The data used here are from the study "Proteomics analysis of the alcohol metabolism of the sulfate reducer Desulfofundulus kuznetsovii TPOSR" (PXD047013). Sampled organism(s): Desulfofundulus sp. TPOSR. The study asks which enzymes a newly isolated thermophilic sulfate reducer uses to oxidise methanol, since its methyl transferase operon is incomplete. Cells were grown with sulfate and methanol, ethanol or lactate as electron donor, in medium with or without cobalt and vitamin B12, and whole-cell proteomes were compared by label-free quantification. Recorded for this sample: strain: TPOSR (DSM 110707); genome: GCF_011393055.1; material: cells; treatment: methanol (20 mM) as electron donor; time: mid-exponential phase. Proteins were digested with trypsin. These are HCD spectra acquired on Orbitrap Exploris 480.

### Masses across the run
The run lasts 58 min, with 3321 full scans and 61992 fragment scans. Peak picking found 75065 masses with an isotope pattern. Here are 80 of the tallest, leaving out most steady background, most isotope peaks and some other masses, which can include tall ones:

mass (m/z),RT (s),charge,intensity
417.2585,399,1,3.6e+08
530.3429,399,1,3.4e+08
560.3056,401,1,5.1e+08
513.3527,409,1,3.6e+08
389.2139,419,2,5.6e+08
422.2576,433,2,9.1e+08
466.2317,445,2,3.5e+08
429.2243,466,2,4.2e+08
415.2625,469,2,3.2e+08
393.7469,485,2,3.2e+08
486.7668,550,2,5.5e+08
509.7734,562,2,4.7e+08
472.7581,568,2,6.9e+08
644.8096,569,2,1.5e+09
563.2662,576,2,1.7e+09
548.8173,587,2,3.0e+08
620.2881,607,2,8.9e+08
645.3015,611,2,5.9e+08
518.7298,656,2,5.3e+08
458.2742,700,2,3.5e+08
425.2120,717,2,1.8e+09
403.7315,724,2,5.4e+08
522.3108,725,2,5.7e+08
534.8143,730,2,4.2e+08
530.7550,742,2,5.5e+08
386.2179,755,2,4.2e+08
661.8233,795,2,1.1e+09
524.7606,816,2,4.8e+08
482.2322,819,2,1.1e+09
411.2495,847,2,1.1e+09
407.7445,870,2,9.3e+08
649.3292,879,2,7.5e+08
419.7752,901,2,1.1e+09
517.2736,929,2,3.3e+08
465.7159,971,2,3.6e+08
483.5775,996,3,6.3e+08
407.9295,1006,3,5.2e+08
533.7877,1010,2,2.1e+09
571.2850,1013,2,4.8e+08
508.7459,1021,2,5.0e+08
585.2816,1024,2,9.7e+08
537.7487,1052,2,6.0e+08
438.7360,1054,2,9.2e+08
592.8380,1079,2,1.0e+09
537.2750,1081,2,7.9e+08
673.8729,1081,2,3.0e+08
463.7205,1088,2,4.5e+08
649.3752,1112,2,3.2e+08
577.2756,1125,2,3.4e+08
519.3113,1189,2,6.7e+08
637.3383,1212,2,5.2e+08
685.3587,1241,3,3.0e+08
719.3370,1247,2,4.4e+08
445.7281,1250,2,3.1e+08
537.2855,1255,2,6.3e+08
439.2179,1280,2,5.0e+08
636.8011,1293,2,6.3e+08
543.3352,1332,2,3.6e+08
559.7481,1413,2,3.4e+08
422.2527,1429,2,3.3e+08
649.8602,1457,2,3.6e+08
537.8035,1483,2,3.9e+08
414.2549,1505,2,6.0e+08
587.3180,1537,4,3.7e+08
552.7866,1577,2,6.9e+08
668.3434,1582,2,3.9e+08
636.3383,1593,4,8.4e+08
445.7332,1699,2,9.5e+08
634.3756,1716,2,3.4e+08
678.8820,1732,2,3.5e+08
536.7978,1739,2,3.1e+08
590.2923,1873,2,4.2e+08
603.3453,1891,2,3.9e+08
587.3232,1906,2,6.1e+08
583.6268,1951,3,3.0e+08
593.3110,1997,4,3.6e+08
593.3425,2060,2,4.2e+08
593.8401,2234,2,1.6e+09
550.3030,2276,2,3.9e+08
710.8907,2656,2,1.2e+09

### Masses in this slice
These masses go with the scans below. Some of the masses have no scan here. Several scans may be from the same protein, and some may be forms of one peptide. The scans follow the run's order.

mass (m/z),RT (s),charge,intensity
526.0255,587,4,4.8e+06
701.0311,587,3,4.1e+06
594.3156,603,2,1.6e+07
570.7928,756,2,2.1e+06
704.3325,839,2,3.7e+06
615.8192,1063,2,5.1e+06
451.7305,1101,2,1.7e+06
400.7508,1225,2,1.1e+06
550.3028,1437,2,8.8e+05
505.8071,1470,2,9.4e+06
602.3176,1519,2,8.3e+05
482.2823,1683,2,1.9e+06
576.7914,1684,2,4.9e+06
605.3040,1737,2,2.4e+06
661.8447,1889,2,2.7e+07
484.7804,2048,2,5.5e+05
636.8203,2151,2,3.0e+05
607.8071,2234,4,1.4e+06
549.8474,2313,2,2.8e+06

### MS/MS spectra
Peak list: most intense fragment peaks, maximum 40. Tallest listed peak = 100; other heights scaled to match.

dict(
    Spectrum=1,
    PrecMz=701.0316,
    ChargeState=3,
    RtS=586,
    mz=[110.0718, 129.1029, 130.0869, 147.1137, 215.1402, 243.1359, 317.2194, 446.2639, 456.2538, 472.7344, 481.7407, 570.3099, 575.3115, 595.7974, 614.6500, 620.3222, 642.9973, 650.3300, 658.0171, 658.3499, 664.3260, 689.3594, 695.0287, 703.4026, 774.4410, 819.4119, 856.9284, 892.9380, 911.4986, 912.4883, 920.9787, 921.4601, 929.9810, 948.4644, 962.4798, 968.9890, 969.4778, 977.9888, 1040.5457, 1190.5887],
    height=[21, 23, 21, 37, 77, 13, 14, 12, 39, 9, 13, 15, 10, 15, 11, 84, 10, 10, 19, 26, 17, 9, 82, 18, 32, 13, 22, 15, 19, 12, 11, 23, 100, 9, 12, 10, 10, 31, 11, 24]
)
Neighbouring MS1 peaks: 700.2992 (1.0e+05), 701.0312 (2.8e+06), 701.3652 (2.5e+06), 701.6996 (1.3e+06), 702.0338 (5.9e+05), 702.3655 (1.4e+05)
ID: ELPARHEEVEHAKEEGIK (0.99)
Marked peaks:
- 110.0718: imm(H)
- 129.1029: y_1-H2O
- 130.0869: y_1-NH3
- 147.1137: y_1
- 215.1402: a_2
- 243.1359: b_2
- 317.2194: y_3
- 446.2639: y_4
- 456.2538: y_8^2
- 472.7344: b_8-H2O^2
- 481.7407: b_8^2
- 570.3099: y_10^2
- 575.3115: y_5
- 595.7974: b_10^2
- 620.3222: y_16^3
- 658.0171: y_17^3
- 658.3499: y_17^3 13C
- 664.3260: b_11^2
- 695.0287: parent-H2O^3
- 703.4026: y_6
- 774.4410: y_7
- 819.4119: b_14-H2O^2
- 892.9380: b_15^2
- 911.4986: y_8
- 920.9787: y_16-H2O^2
- 929.9810: y_16^2
- 962.4798: b_8
- 968.9890: b_17-H2O^2
- 969.4778: b_17-NH3^2
- 977.9888: b_17^2
- 1040.5457: y_9
- 1190.5887: b_10

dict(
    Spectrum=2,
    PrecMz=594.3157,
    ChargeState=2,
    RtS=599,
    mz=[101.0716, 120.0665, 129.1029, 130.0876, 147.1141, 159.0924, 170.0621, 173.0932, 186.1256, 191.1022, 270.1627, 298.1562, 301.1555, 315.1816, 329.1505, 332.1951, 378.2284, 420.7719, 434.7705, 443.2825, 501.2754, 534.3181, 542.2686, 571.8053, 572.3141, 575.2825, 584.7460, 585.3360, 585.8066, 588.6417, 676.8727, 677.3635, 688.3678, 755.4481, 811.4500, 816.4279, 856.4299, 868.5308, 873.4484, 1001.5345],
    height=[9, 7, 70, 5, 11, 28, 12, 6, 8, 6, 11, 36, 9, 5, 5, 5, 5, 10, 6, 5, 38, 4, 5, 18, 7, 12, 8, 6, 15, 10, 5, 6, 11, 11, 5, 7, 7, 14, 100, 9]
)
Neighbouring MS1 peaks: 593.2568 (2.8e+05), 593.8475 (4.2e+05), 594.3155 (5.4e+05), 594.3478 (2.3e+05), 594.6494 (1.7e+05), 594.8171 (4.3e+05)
ID: WKGQINENAK (0.99)
Marked peaks:
- 101.0716: imm(Q)
- 129.1029: y_1-H2O
- 130.0876: y_1-NH3
- 147.1141: y_1
- 159.0924: imm(W)
- 186.1256: internal KG
- 298.1562: b_2-NH3
- 315.1816: b_2
- 332.1951: y_3
- 501.2754: y_9^2
- 575.2825: y_5
- 585.8066: parent-NH3^2
- 688.3678: y_6
- 816.4279: y_7
- 856.4299: b_7
- 873.4484: y_8

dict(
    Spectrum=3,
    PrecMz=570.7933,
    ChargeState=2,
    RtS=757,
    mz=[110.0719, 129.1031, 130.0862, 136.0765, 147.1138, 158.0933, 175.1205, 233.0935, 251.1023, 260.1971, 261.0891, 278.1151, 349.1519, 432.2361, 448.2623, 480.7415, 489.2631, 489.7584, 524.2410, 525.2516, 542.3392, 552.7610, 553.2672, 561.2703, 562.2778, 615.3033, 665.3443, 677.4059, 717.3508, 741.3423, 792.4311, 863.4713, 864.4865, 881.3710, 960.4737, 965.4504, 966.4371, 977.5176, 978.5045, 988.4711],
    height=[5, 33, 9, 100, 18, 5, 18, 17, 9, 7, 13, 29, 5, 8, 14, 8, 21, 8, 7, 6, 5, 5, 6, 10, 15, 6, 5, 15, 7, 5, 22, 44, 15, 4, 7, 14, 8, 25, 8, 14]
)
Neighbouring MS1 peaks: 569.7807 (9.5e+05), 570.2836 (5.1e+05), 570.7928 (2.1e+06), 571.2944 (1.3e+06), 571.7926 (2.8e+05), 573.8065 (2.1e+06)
ID: YNADTKGMLK (0.99)
Marked peaks:
- 129.1031: y_1-H2O
- 130.0862: y_1-NH3
- 136.0765: imm(Y)
- 147.1138: y_1
- 260.1971: y_2
- 261.0891: b_2-NH3
- 278.1151: b_2
- 349.1519: b_3
- 432.2361: y_8^2
- 448.2623: y_4
- 480.7415: y_9-NH3^2
- 489.2631: y_9^2
- 562.2778: parent-NH3^2
- 677.4059: y_6
- 792.4311: y_7
- 863.4713: y_8
- 960.4737: y_9-NH3
- 977.5176: y_9

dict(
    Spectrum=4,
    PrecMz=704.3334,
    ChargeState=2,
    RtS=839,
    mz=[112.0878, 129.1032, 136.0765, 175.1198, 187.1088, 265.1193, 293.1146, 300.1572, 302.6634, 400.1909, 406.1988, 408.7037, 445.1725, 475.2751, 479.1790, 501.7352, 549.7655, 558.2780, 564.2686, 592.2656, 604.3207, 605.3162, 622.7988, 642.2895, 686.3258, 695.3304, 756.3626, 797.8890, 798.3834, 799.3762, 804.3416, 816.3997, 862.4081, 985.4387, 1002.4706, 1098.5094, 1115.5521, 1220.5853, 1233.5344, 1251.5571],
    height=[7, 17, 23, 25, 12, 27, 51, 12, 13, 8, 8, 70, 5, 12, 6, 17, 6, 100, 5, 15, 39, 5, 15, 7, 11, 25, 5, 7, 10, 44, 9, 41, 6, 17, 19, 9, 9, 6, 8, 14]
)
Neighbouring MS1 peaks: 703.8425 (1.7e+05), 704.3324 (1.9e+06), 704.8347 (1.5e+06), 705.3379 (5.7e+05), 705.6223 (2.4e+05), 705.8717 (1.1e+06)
ID: YELGEPDESGRR (0.99)
Marked peaks:
- 112.0878: imm(R-NH3)
- 136.0765: imm(Y)
- 175.1198: y_1
- 265.1193: a_2
- 293.1146: b_2
- 300.1572: internal ELG
- 400.1909: y_7-NH3^2
- 406.1988: b_3
- 408.7037: y_7^2
- 475.2751: y_4
- 501.7352: y_9^2
- 549.7655: y_10-NH3^2
- 558.2780: y_10^2
- 564.2686: a_5
- 592.2656: b_5
- 604.3207: y_5
- 622.7988: y_11^2
- 642.2895: internal PDESGR
- 695.3304: parent-H2O^2
- 798.3834: y_7-H2O
- 799.3762: y_7-NH3
- 804.3416: b_7
- 816.3997: y_7
- 985.4387: y_9-NH3
- 1002.4706: y_9
- 1115.5521: y_10
- 1233.5344: b_11

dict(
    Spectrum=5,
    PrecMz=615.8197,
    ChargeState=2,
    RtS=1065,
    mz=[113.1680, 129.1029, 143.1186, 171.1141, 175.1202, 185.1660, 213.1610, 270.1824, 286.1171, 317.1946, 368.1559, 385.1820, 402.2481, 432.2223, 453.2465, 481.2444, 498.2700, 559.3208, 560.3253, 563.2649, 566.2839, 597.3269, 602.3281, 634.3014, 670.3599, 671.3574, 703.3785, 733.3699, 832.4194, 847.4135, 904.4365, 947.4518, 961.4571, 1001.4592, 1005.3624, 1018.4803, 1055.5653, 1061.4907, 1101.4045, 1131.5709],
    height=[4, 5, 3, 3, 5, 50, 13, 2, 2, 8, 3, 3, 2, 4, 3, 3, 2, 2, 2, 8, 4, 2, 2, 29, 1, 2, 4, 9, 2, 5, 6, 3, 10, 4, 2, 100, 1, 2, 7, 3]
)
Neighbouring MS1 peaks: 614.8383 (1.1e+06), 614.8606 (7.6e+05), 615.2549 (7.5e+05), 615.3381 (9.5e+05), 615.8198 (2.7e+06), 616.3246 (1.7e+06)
ID: VLGGGNVAMDAAR (0.50) / VIGGGNVAMDAAR (0.50)
Mass alone cannot separate the I and L versions.
Marked peaks (best match):
- 143.1186: internal LG-CO
- 171.1141: internal LG
- 175.1202: y_1
- 185.1660: a_2
- 213.1610: b_2
- 270.1824: b_3
- 286.1171: internal GGGN
- 317.1946: y_3
- 432.2223: y_4
- 481.2444: b_6-NH3
- 498.2700: b_6
- 563.2649: y_5
- 566.2839: y_12^2
- 634.3014: y_6
- 733.3699: y_7
- 847.4135: y_8
- 904.4365: y_9
- 961.4571: y_10
- 1001.4592: y_11-NH3
- 1018.4803: y_11
- 1131.5709: y_12

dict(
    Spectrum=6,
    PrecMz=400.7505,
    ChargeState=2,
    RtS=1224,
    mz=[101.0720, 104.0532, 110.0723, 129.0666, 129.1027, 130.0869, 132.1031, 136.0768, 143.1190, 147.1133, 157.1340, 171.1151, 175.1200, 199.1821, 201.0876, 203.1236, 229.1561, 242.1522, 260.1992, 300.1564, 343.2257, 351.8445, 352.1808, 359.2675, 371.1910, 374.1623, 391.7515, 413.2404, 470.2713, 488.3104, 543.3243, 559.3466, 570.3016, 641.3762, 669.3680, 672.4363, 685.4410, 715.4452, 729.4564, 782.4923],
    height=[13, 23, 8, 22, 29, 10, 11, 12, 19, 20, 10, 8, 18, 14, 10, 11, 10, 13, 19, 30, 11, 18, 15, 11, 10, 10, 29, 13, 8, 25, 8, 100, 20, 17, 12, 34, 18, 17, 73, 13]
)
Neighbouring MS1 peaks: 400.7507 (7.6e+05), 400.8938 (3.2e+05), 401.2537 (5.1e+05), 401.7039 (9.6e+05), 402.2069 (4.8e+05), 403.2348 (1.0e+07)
ID: AGLAEVIK (0.99)
Marked peaks:
- 101.0720: a_2
- 129.0666: b_2
- 129.1027: y_1-H2O
- 130.0869: y_1-NH3
- 143.1190: internal GL-CO
- 147.1133: y_1
- 171.1151: internal GL
- 201.0876: internal AE
- 242.1522: b_3
- 260.1992: y_2
- 300.1564: internal AEV
- 359.2675: y_3
- 391.7515: parent-H2O^2
- 413.2404: internal LAEV
- 488.3104: y_4
- 559.3466: y_5
- 672.4363: y_6
- 729.4564: y_7

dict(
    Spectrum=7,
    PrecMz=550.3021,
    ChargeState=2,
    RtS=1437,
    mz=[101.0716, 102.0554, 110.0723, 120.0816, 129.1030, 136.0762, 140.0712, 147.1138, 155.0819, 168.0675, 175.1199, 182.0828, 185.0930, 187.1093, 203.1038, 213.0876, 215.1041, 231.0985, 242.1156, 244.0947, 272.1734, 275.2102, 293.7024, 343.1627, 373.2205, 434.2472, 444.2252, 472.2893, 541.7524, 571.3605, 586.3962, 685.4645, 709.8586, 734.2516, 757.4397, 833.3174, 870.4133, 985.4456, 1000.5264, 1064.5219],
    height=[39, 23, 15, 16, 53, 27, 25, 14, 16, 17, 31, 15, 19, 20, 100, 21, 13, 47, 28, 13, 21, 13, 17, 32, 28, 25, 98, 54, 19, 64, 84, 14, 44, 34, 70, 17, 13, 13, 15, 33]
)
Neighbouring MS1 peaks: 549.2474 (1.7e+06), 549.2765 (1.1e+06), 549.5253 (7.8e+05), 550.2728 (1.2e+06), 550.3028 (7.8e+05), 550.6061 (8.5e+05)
ID: VDQWVVTPR (0.99)
Marked peaks:
- 101.0716: imm(Q)
- 175.1199: y_1
- 187.1093: a_2
- 215.1041: b_2
- 272.1734: y_2
- 343.1627: b_3
- 373.2205: y_3
- 434.2472: y_7-H2O^2
- 472.2893: y_4
- 571.3605: y_5
- 757.4397: y_6
- 1000.5264: y_8

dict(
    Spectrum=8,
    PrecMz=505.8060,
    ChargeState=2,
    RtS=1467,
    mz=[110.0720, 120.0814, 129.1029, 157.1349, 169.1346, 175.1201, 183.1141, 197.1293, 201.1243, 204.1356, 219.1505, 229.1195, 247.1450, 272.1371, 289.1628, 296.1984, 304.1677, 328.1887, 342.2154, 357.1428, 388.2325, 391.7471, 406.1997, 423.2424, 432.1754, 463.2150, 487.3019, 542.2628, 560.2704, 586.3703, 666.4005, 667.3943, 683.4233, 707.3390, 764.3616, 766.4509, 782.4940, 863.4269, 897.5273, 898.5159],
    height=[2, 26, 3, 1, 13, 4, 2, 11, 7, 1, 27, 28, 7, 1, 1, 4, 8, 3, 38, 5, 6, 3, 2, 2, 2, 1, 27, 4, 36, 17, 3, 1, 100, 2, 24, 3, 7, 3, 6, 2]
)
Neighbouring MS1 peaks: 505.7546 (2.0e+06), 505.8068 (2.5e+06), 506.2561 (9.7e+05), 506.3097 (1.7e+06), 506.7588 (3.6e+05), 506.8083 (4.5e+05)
ID: LDVPVVVNR (0.99)
Marked peaks:
- 169.1346: internal VP-CO
- 175.1201: y_1
- 197.1293: internal VP
- 201.1243: a_2
- 229.1195: b_2
- 272.1371: y_2-NH3
- 289.1628: y_2
- 296.1984: internal VPV
- 328.1887: b_3
- 342.2154: y_6^2
- 388.2325: y_3
- 391.7471: y_7^2
- 487.3019: y_4
- 586.3703: y_5
- 666.4005: y_6-NH3
- 683.4233: y_6
- 782.4940: y_7
- 897.5273: y_8

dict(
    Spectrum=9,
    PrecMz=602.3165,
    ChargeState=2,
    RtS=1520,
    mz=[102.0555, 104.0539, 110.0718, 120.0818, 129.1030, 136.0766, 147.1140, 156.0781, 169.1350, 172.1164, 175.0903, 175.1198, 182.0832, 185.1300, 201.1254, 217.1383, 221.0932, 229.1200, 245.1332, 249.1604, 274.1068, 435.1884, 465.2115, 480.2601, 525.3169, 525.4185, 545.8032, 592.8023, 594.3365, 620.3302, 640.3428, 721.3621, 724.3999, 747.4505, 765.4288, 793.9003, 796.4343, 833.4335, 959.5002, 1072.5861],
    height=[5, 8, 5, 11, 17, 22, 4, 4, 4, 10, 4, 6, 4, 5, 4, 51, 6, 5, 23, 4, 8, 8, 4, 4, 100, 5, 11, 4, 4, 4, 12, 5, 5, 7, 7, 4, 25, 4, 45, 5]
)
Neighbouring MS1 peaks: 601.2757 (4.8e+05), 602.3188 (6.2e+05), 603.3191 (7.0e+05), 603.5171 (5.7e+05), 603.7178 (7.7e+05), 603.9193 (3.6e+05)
ID: MLYGVDPGPVR (0.99)
Marked peaks:
- 104.0539: imm(M)
- 136.0766: imm(Y)
- 175.1198: y_1
- 217.1383: a_2
- 221.0932: internal YG
- 245.1332: b_2
- 435.1884: internal YGVD
- 525.3169: y_5
- 640.3428: y_6
- 796.4343: y_8
- 959.5002: y_9
- 1072.5861: y_10

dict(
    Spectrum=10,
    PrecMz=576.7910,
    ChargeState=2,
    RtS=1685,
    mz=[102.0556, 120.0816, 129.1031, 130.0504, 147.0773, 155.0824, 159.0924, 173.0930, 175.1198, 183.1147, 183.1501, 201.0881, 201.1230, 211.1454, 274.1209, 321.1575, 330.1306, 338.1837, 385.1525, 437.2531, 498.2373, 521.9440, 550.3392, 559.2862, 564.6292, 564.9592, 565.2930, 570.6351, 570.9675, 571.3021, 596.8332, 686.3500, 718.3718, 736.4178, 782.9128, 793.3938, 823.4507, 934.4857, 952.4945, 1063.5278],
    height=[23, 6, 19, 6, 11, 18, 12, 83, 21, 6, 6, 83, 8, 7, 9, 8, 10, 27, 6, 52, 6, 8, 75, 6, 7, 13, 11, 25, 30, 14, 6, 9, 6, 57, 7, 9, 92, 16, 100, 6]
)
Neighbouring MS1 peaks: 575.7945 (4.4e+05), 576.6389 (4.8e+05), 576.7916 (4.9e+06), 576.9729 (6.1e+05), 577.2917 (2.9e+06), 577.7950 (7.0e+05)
ID: AEESWIVYR (0.99)
Marked peaks:
- 102.0556: imm(E)
- 159.0924: imm(W)
- 173.0930: a_2
- 175.1198: y_1
- 201.0881: b_2
- 274.1209: internal SW
- 321.1575: y_2-NH3
- 330.1306: b_3
- 338.1837: y_2
- 437.2531: y_3
- 550.3392: y_4
- 736.4178: y_5
- 823.4507: y_6
- 934.4857: y_7-H2O
- 952.4945: y_7
- 1063.5278: y_8-H2O

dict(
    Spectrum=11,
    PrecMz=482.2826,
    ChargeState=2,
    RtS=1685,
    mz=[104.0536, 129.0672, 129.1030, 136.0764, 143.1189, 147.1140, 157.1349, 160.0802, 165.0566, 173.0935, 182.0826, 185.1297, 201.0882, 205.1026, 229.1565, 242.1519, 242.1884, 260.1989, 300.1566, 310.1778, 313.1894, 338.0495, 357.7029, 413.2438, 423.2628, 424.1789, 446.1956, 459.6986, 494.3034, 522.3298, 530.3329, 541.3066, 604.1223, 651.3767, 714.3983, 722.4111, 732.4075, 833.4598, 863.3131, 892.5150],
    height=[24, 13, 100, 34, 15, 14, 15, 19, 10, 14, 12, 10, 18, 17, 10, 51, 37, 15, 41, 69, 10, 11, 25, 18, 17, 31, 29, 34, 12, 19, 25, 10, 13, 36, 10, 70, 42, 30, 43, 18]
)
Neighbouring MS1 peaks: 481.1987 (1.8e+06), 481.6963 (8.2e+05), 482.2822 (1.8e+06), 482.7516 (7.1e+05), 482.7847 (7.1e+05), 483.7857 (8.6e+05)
Relative to scan 6, this peptide measures about 163.06 Da heavier. The peaks in common include that scan's b_2 and b_3. Shifted by that mass: that scan's y_1 to 310.1778 (y_2 here), y_2 to 423.2628 (y_3 here), y_3 to 522.3298 (y_4 here), y_4 to 651.3767 (y_5 here), y_5 to 722.4111 (y_6 here).
ID: AGLAEVIKY (0.99)
Marked peaks:
- 129.0672: b_2
- 136.0764: imm(Y)
- 182.0826: y_1
- 242.1519: b_3
- 300.1566: internal AEV
- 310.1778: y_2
- 313.1894: b_4
- 413.2438: internal LAEV
- 423.2628: y_3
- 522.3298: y_4
- 541.3066: b_6
- 651.3767: y_5
- 722.4111: y_6
- 892.5150: y_8

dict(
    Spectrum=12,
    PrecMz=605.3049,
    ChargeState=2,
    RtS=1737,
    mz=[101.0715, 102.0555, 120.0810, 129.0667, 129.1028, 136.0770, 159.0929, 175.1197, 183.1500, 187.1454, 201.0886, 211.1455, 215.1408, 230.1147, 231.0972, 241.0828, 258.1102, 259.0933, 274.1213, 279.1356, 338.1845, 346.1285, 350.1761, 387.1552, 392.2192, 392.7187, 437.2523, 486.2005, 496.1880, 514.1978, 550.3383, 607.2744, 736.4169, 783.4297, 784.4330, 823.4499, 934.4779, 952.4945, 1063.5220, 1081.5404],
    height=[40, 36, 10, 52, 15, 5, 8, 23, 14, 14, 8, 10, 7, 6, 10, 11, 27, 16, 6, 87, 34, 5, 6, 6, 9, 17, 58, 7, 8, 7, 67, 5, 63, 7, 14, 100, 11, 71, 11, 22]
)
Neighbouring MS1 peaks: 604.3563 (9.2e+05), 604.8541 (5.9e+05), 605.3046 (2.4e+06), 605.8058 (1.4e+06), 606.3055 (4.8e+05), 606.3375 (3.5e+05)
Against scan 10, this peptide measures about 57.03 Da heavier. The peaks in common include scan 10's y_1, y_2, y_3, y_4, y_5, y_6 and y_7. Shifted by that mass: scan 10's b_2 to 258.1102 (b_3 here), b_3 to 387.1552 (b_4 here).
ID: GAEESWIVYR (0.99)
Marked peaks:
- 101.0715: a_2
- 102.0555: imm(E)
- 129.0667: b_2
- 136.0770: imm(Y)
- 159.0929: imm(W)
- 175.1197: y_1
- 201.0886: internal AE
- 230.1147: a_3
- 231.0972: internal EE-CO
- 241.0828: internal EE-H2O
- 258.1102: b_3
- 259.0933: internal EE
- 274.1213: internal SW
- 338.1845: y_2
- 346.1285: internal EES
- 387.1552: b_4
- 437.2523: y_3
- 550.3383: y_4
- 736.4169: y_5
- 823.4499: y_6
- 934.4779: y_7-H2O
- 952.4945: y_7
- 1063.5220: y_8-H2O
- 1081.5404: y_8

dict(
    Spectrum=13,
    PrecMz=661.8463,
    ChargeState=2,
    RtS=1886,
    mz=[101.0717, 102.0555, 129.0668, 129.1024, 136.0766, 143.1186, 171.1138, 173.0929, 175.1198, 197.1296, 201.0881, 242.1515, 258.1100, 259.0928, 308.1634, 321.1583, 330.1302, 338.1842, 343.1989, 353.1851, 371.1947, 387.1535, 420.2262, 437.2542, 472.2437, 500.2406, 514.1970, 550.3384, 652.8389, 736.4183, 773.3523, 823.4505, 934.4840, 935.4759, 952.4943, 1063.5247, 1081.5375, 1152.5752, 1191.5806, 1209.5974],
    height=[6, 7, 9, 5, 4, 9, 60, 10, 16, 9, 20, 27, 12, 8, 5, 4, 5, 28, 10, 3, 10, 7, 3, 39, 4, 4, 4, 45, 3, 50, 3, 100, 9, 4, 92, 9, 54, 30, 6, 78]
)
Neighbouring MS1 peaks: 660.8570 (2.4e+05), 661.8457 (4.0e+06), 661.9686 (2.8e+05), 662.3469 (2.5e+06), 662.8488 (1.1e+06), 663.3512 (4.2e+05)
Compared with scan 12, the neutral mass is about 113.08 Da heavier. Shared peaks include that scan's y_1, y_2, y_3, y_4, y_5, y_6, y_7 and y_8. Moved by the same mass: that scan's b_2 to 242.1515 (b_3 here), b_3 to 371.1947 (b_4 here), b_4 to 500.2406 (b_5 here).
ID: LGAEESWIVYR (0.99)
Marked peaks:
- 101.0717: internal GA-CO
- 102.0555: imm(E)
- 129.0668: internal GA
- 136.0766: imm(Y)
- 143.1186: a_2
- 171.1138: b_2
- 173.0929: internal AE-CO
- 175.1198: y_1
- 201.0881: internal AE
- 242.1515: b_3
- 258.1100: internal GAE
- 259.0928: internal EE
- 321.1583: y_2-NH3
- 330.1302: internal AEE
- 338.1842: y_2
- 343.1989: a_4
- 353.1851: b_4-H2O
- 371.1947: b_4
- 387.1535: internal GAEE
- 420.2262: y_3-NH3
- 437.2542: y_3
- 472.2437: a_5
- 500.2406: b_5
- 550.3384: y_4
- 652.8389: parent-H2O^2
- 736.4183: y_5
- 773.3523: b_7
- 823.4505: y_6
- 934.4840: y_7-H2O
- 935.4759: y_7-NH3
- 952.4943: y_7
- 1063.5247: y_8-H2O
- 1081.5375: y_8
- 1152.5752: y_9
- 1191.5806: y_10-H2O
- 1209.5974: y_10

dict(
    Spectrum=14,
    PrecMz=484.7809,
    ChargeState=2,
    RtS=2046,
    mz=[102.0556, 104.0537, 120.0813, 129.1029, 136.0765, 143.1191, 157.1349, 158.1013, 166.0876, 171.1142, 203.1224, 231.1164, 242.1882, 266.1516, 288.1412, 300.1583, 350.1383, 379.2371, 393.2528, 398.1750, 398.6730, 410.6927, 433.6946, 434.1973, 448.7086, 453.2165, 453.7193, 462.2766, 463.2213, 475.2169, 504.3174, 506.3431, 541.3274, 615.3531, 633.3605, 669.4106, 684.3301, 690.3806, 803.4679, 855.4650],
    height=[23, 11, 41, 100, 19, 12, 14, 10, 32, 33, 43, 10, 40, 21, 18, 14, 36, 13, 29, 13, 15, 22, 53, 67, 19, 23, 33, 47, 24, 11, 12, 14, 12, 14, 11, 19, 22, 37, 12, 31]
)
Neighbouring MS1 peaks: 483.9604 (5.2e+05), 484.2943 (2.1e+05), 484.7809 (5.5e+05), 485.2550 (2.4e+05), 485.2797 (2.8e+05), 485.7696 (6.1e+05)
ID: LGEYLKVF (0.99)
Marked peaks:
- 102.0556: imm(E)
- 120.0813: imm(F)
- 136.0765: imm(Y)
- 143.1191: a_2
- 166.0876: y_1
- 171.1142: b_2
- 300.1583: b_3
- 350.1383: internal GEY
- 393.2528: y_3
- 463.2213: b_4
- 506.3431: y_4
- 669.4106: y_5
- 803.4679: b_7
- 855.4650: y_7

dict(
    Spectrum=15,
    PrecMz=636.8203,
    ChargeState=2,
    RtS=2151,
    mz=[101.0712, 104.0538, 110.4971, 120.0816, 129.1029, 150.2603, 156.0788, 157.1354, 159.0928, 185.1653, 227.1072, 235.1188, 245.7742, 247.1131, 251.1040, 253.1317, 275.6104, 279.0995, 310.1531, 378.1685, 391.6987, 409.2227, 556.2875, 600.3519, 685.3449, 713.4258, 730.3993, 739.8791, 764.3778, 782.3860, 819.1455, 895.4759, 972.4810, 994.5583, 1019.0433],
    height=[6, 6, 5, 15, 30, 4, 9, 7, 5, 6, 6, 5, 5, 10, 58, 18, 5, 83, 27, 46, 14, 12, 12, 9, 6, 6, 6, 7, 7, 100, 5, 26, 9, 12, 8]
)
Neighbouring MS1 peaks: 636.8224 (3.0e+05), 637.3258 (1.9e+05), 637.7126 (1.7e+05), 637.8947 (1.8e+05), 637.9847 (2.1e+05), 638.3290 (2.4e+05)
ID: DYVLPEFVGPH (0.99)
Marked peaks:
- 120.0816: imm(F)
- 156.0788: y_1
- 235.1188: y_2-H2O
- 251.1040: a_2
- 253.1317: y_2
- 279.0995: b_2
- 310.1531: y_3
- 378.1685: b_3
- 391.6987: y_7^2
- 409.2227: y_4
- 556.2875: y_5
- 764.3778: y_7-H2O
- 782.3860: y_7
- 895.4759: y_8

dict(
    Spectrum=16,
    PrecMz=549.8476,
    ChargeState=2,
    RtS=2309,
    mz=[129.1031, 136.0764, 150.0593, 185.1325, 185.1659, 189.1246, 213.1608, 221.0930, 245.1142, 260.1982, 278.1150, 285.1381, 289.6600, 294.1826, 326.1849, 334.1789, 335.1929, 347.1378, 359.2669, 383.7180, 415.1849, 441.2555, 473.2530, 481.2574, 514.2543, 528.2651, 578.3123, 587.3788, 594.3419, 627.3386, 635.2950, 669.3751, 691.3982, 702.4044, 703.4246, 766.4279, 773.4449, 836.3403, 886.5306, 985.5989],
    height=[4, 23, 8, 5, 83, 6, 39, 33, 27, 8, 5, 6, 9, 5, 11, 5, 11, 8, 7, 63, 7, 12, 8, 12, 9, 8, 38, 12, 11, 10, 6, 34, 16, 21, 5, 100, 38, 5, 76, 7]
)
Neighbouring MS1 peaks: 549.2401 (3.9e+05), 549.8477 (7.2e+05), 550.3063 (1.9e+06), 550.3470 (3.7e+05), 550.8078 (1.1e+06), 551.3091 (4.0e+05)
ID: LVLADLDVLK (0.99)
Marked peaks:
- 129.1031: y_1-H2O
- 185.1659: a_2
- 213.1608: b_2
- 260.1982: y_2
- 359.2669: y_3
- 415.1849: internal ADLD
- 587.3788: y_5
- 702.4044: y_6
- 773.4449: y_7
- 886.5306: y_8
- 985.5989: y_9

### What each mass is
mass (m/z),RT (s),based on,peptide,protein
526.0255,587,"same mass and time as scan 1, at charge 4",ELPARHEEVEHAKEEGIK,Glutamate synthase (NADPH/NADH) small chain (A0A1M6I5E3)
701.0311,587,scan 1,ELPARHEEVEHAKEEGIK,Glutamate synthase (NADPH/NADH) small chain (A0A1M6I5E3)
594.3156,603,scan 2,WKGQINENAK,Bifunctional phosphoglucose/phosphomannose isomerase (A0A1M6C3N7)
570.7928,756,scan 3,YNADTKGMLK,Bifunctional phosphoglucose/phosphomannose isomerase (A0A1M6C3N7)
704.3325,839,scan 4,YELGEPDESGRR,Glutamate synthase (NADPH/NADH) small chain (A0A1M6I5E3)
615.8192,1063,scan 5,VLGGGNVAMDAAR (I or L uncertain),Glutamate synthase (NADPH/NADH) small chain (A0A1M6I5E3)
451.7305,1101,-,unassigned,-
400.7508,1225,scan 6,AGLAEVIK,aroB
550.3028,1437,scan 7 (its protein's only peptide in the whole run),VDQWVVTPR,"Glycogen debranching enzyme, putative (A0A1M6C3L3) (rests on one peptide)"
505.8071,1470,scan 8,LDVPVVVNR,Bifunctional phosphoglucose/phosphomannose isomerase (A0A1M6C3N7)
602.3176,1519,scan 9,MLYGVDPGPVR,Bifunctional phosphoglucose/phosphomannose isomerase (A0A1M6C3N7)
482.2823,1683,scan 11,AGLAEVIKY,aroB
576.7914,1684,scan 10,AEESWIVYR,Glutamate synthase (NADPH/NADH) small chain (A0A1M6I5E3)
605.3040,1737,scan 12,GAEESWIVYR,Glutamate synthase (NADPH/NADH) small chain (A0A1M6I5E3)
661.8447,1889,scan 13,LGAEESWIVYR,Glutamate synthase (NADPH/NADH) small chain (A0A1M6I5E3)
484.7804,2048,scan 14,LGEYLKVF,aroB
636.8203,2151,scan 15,DYVLPEFVGPH,Bifunctional phosphoglucose/phosphomannose isomerase (A0A1M6C3N7)
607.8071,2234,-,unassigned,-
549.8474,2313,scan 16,LVLADLDVLK,aroB

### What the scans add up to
- Scans 1, 4, 5, 10, 12 and 13: 6 peptides of Glutamate synthase (NADPH/NADH) small chain (SAMN02745219_02206, A0A1M6I5E3, Desulfofundulus thermosubterraneus). These scans cover residues 289-301, 306-316, 321-338 and 364-375 of its 469 residues.
- Scans 2, 3, 8, 9 and 15: 5 peptides of Bifunctional phosphoglucose/phosphomannose isomerase (SAMN02745219_00584, A0A1M6C3N7, Desulfofundulus thermosubterraneus). These scans cover residues 11-20, 73-92, 231-240 and 331-341 of its 353 residues.
- Scans 6, 11, 14 and 16: 4 peptides of 3-dehydroquinate synthase (aroB, A0A1M6GFB4, Desulfofundulus thermosubterraneus). These scans cover residues 25-32, 163-172 and 181-189 of its 362 residues.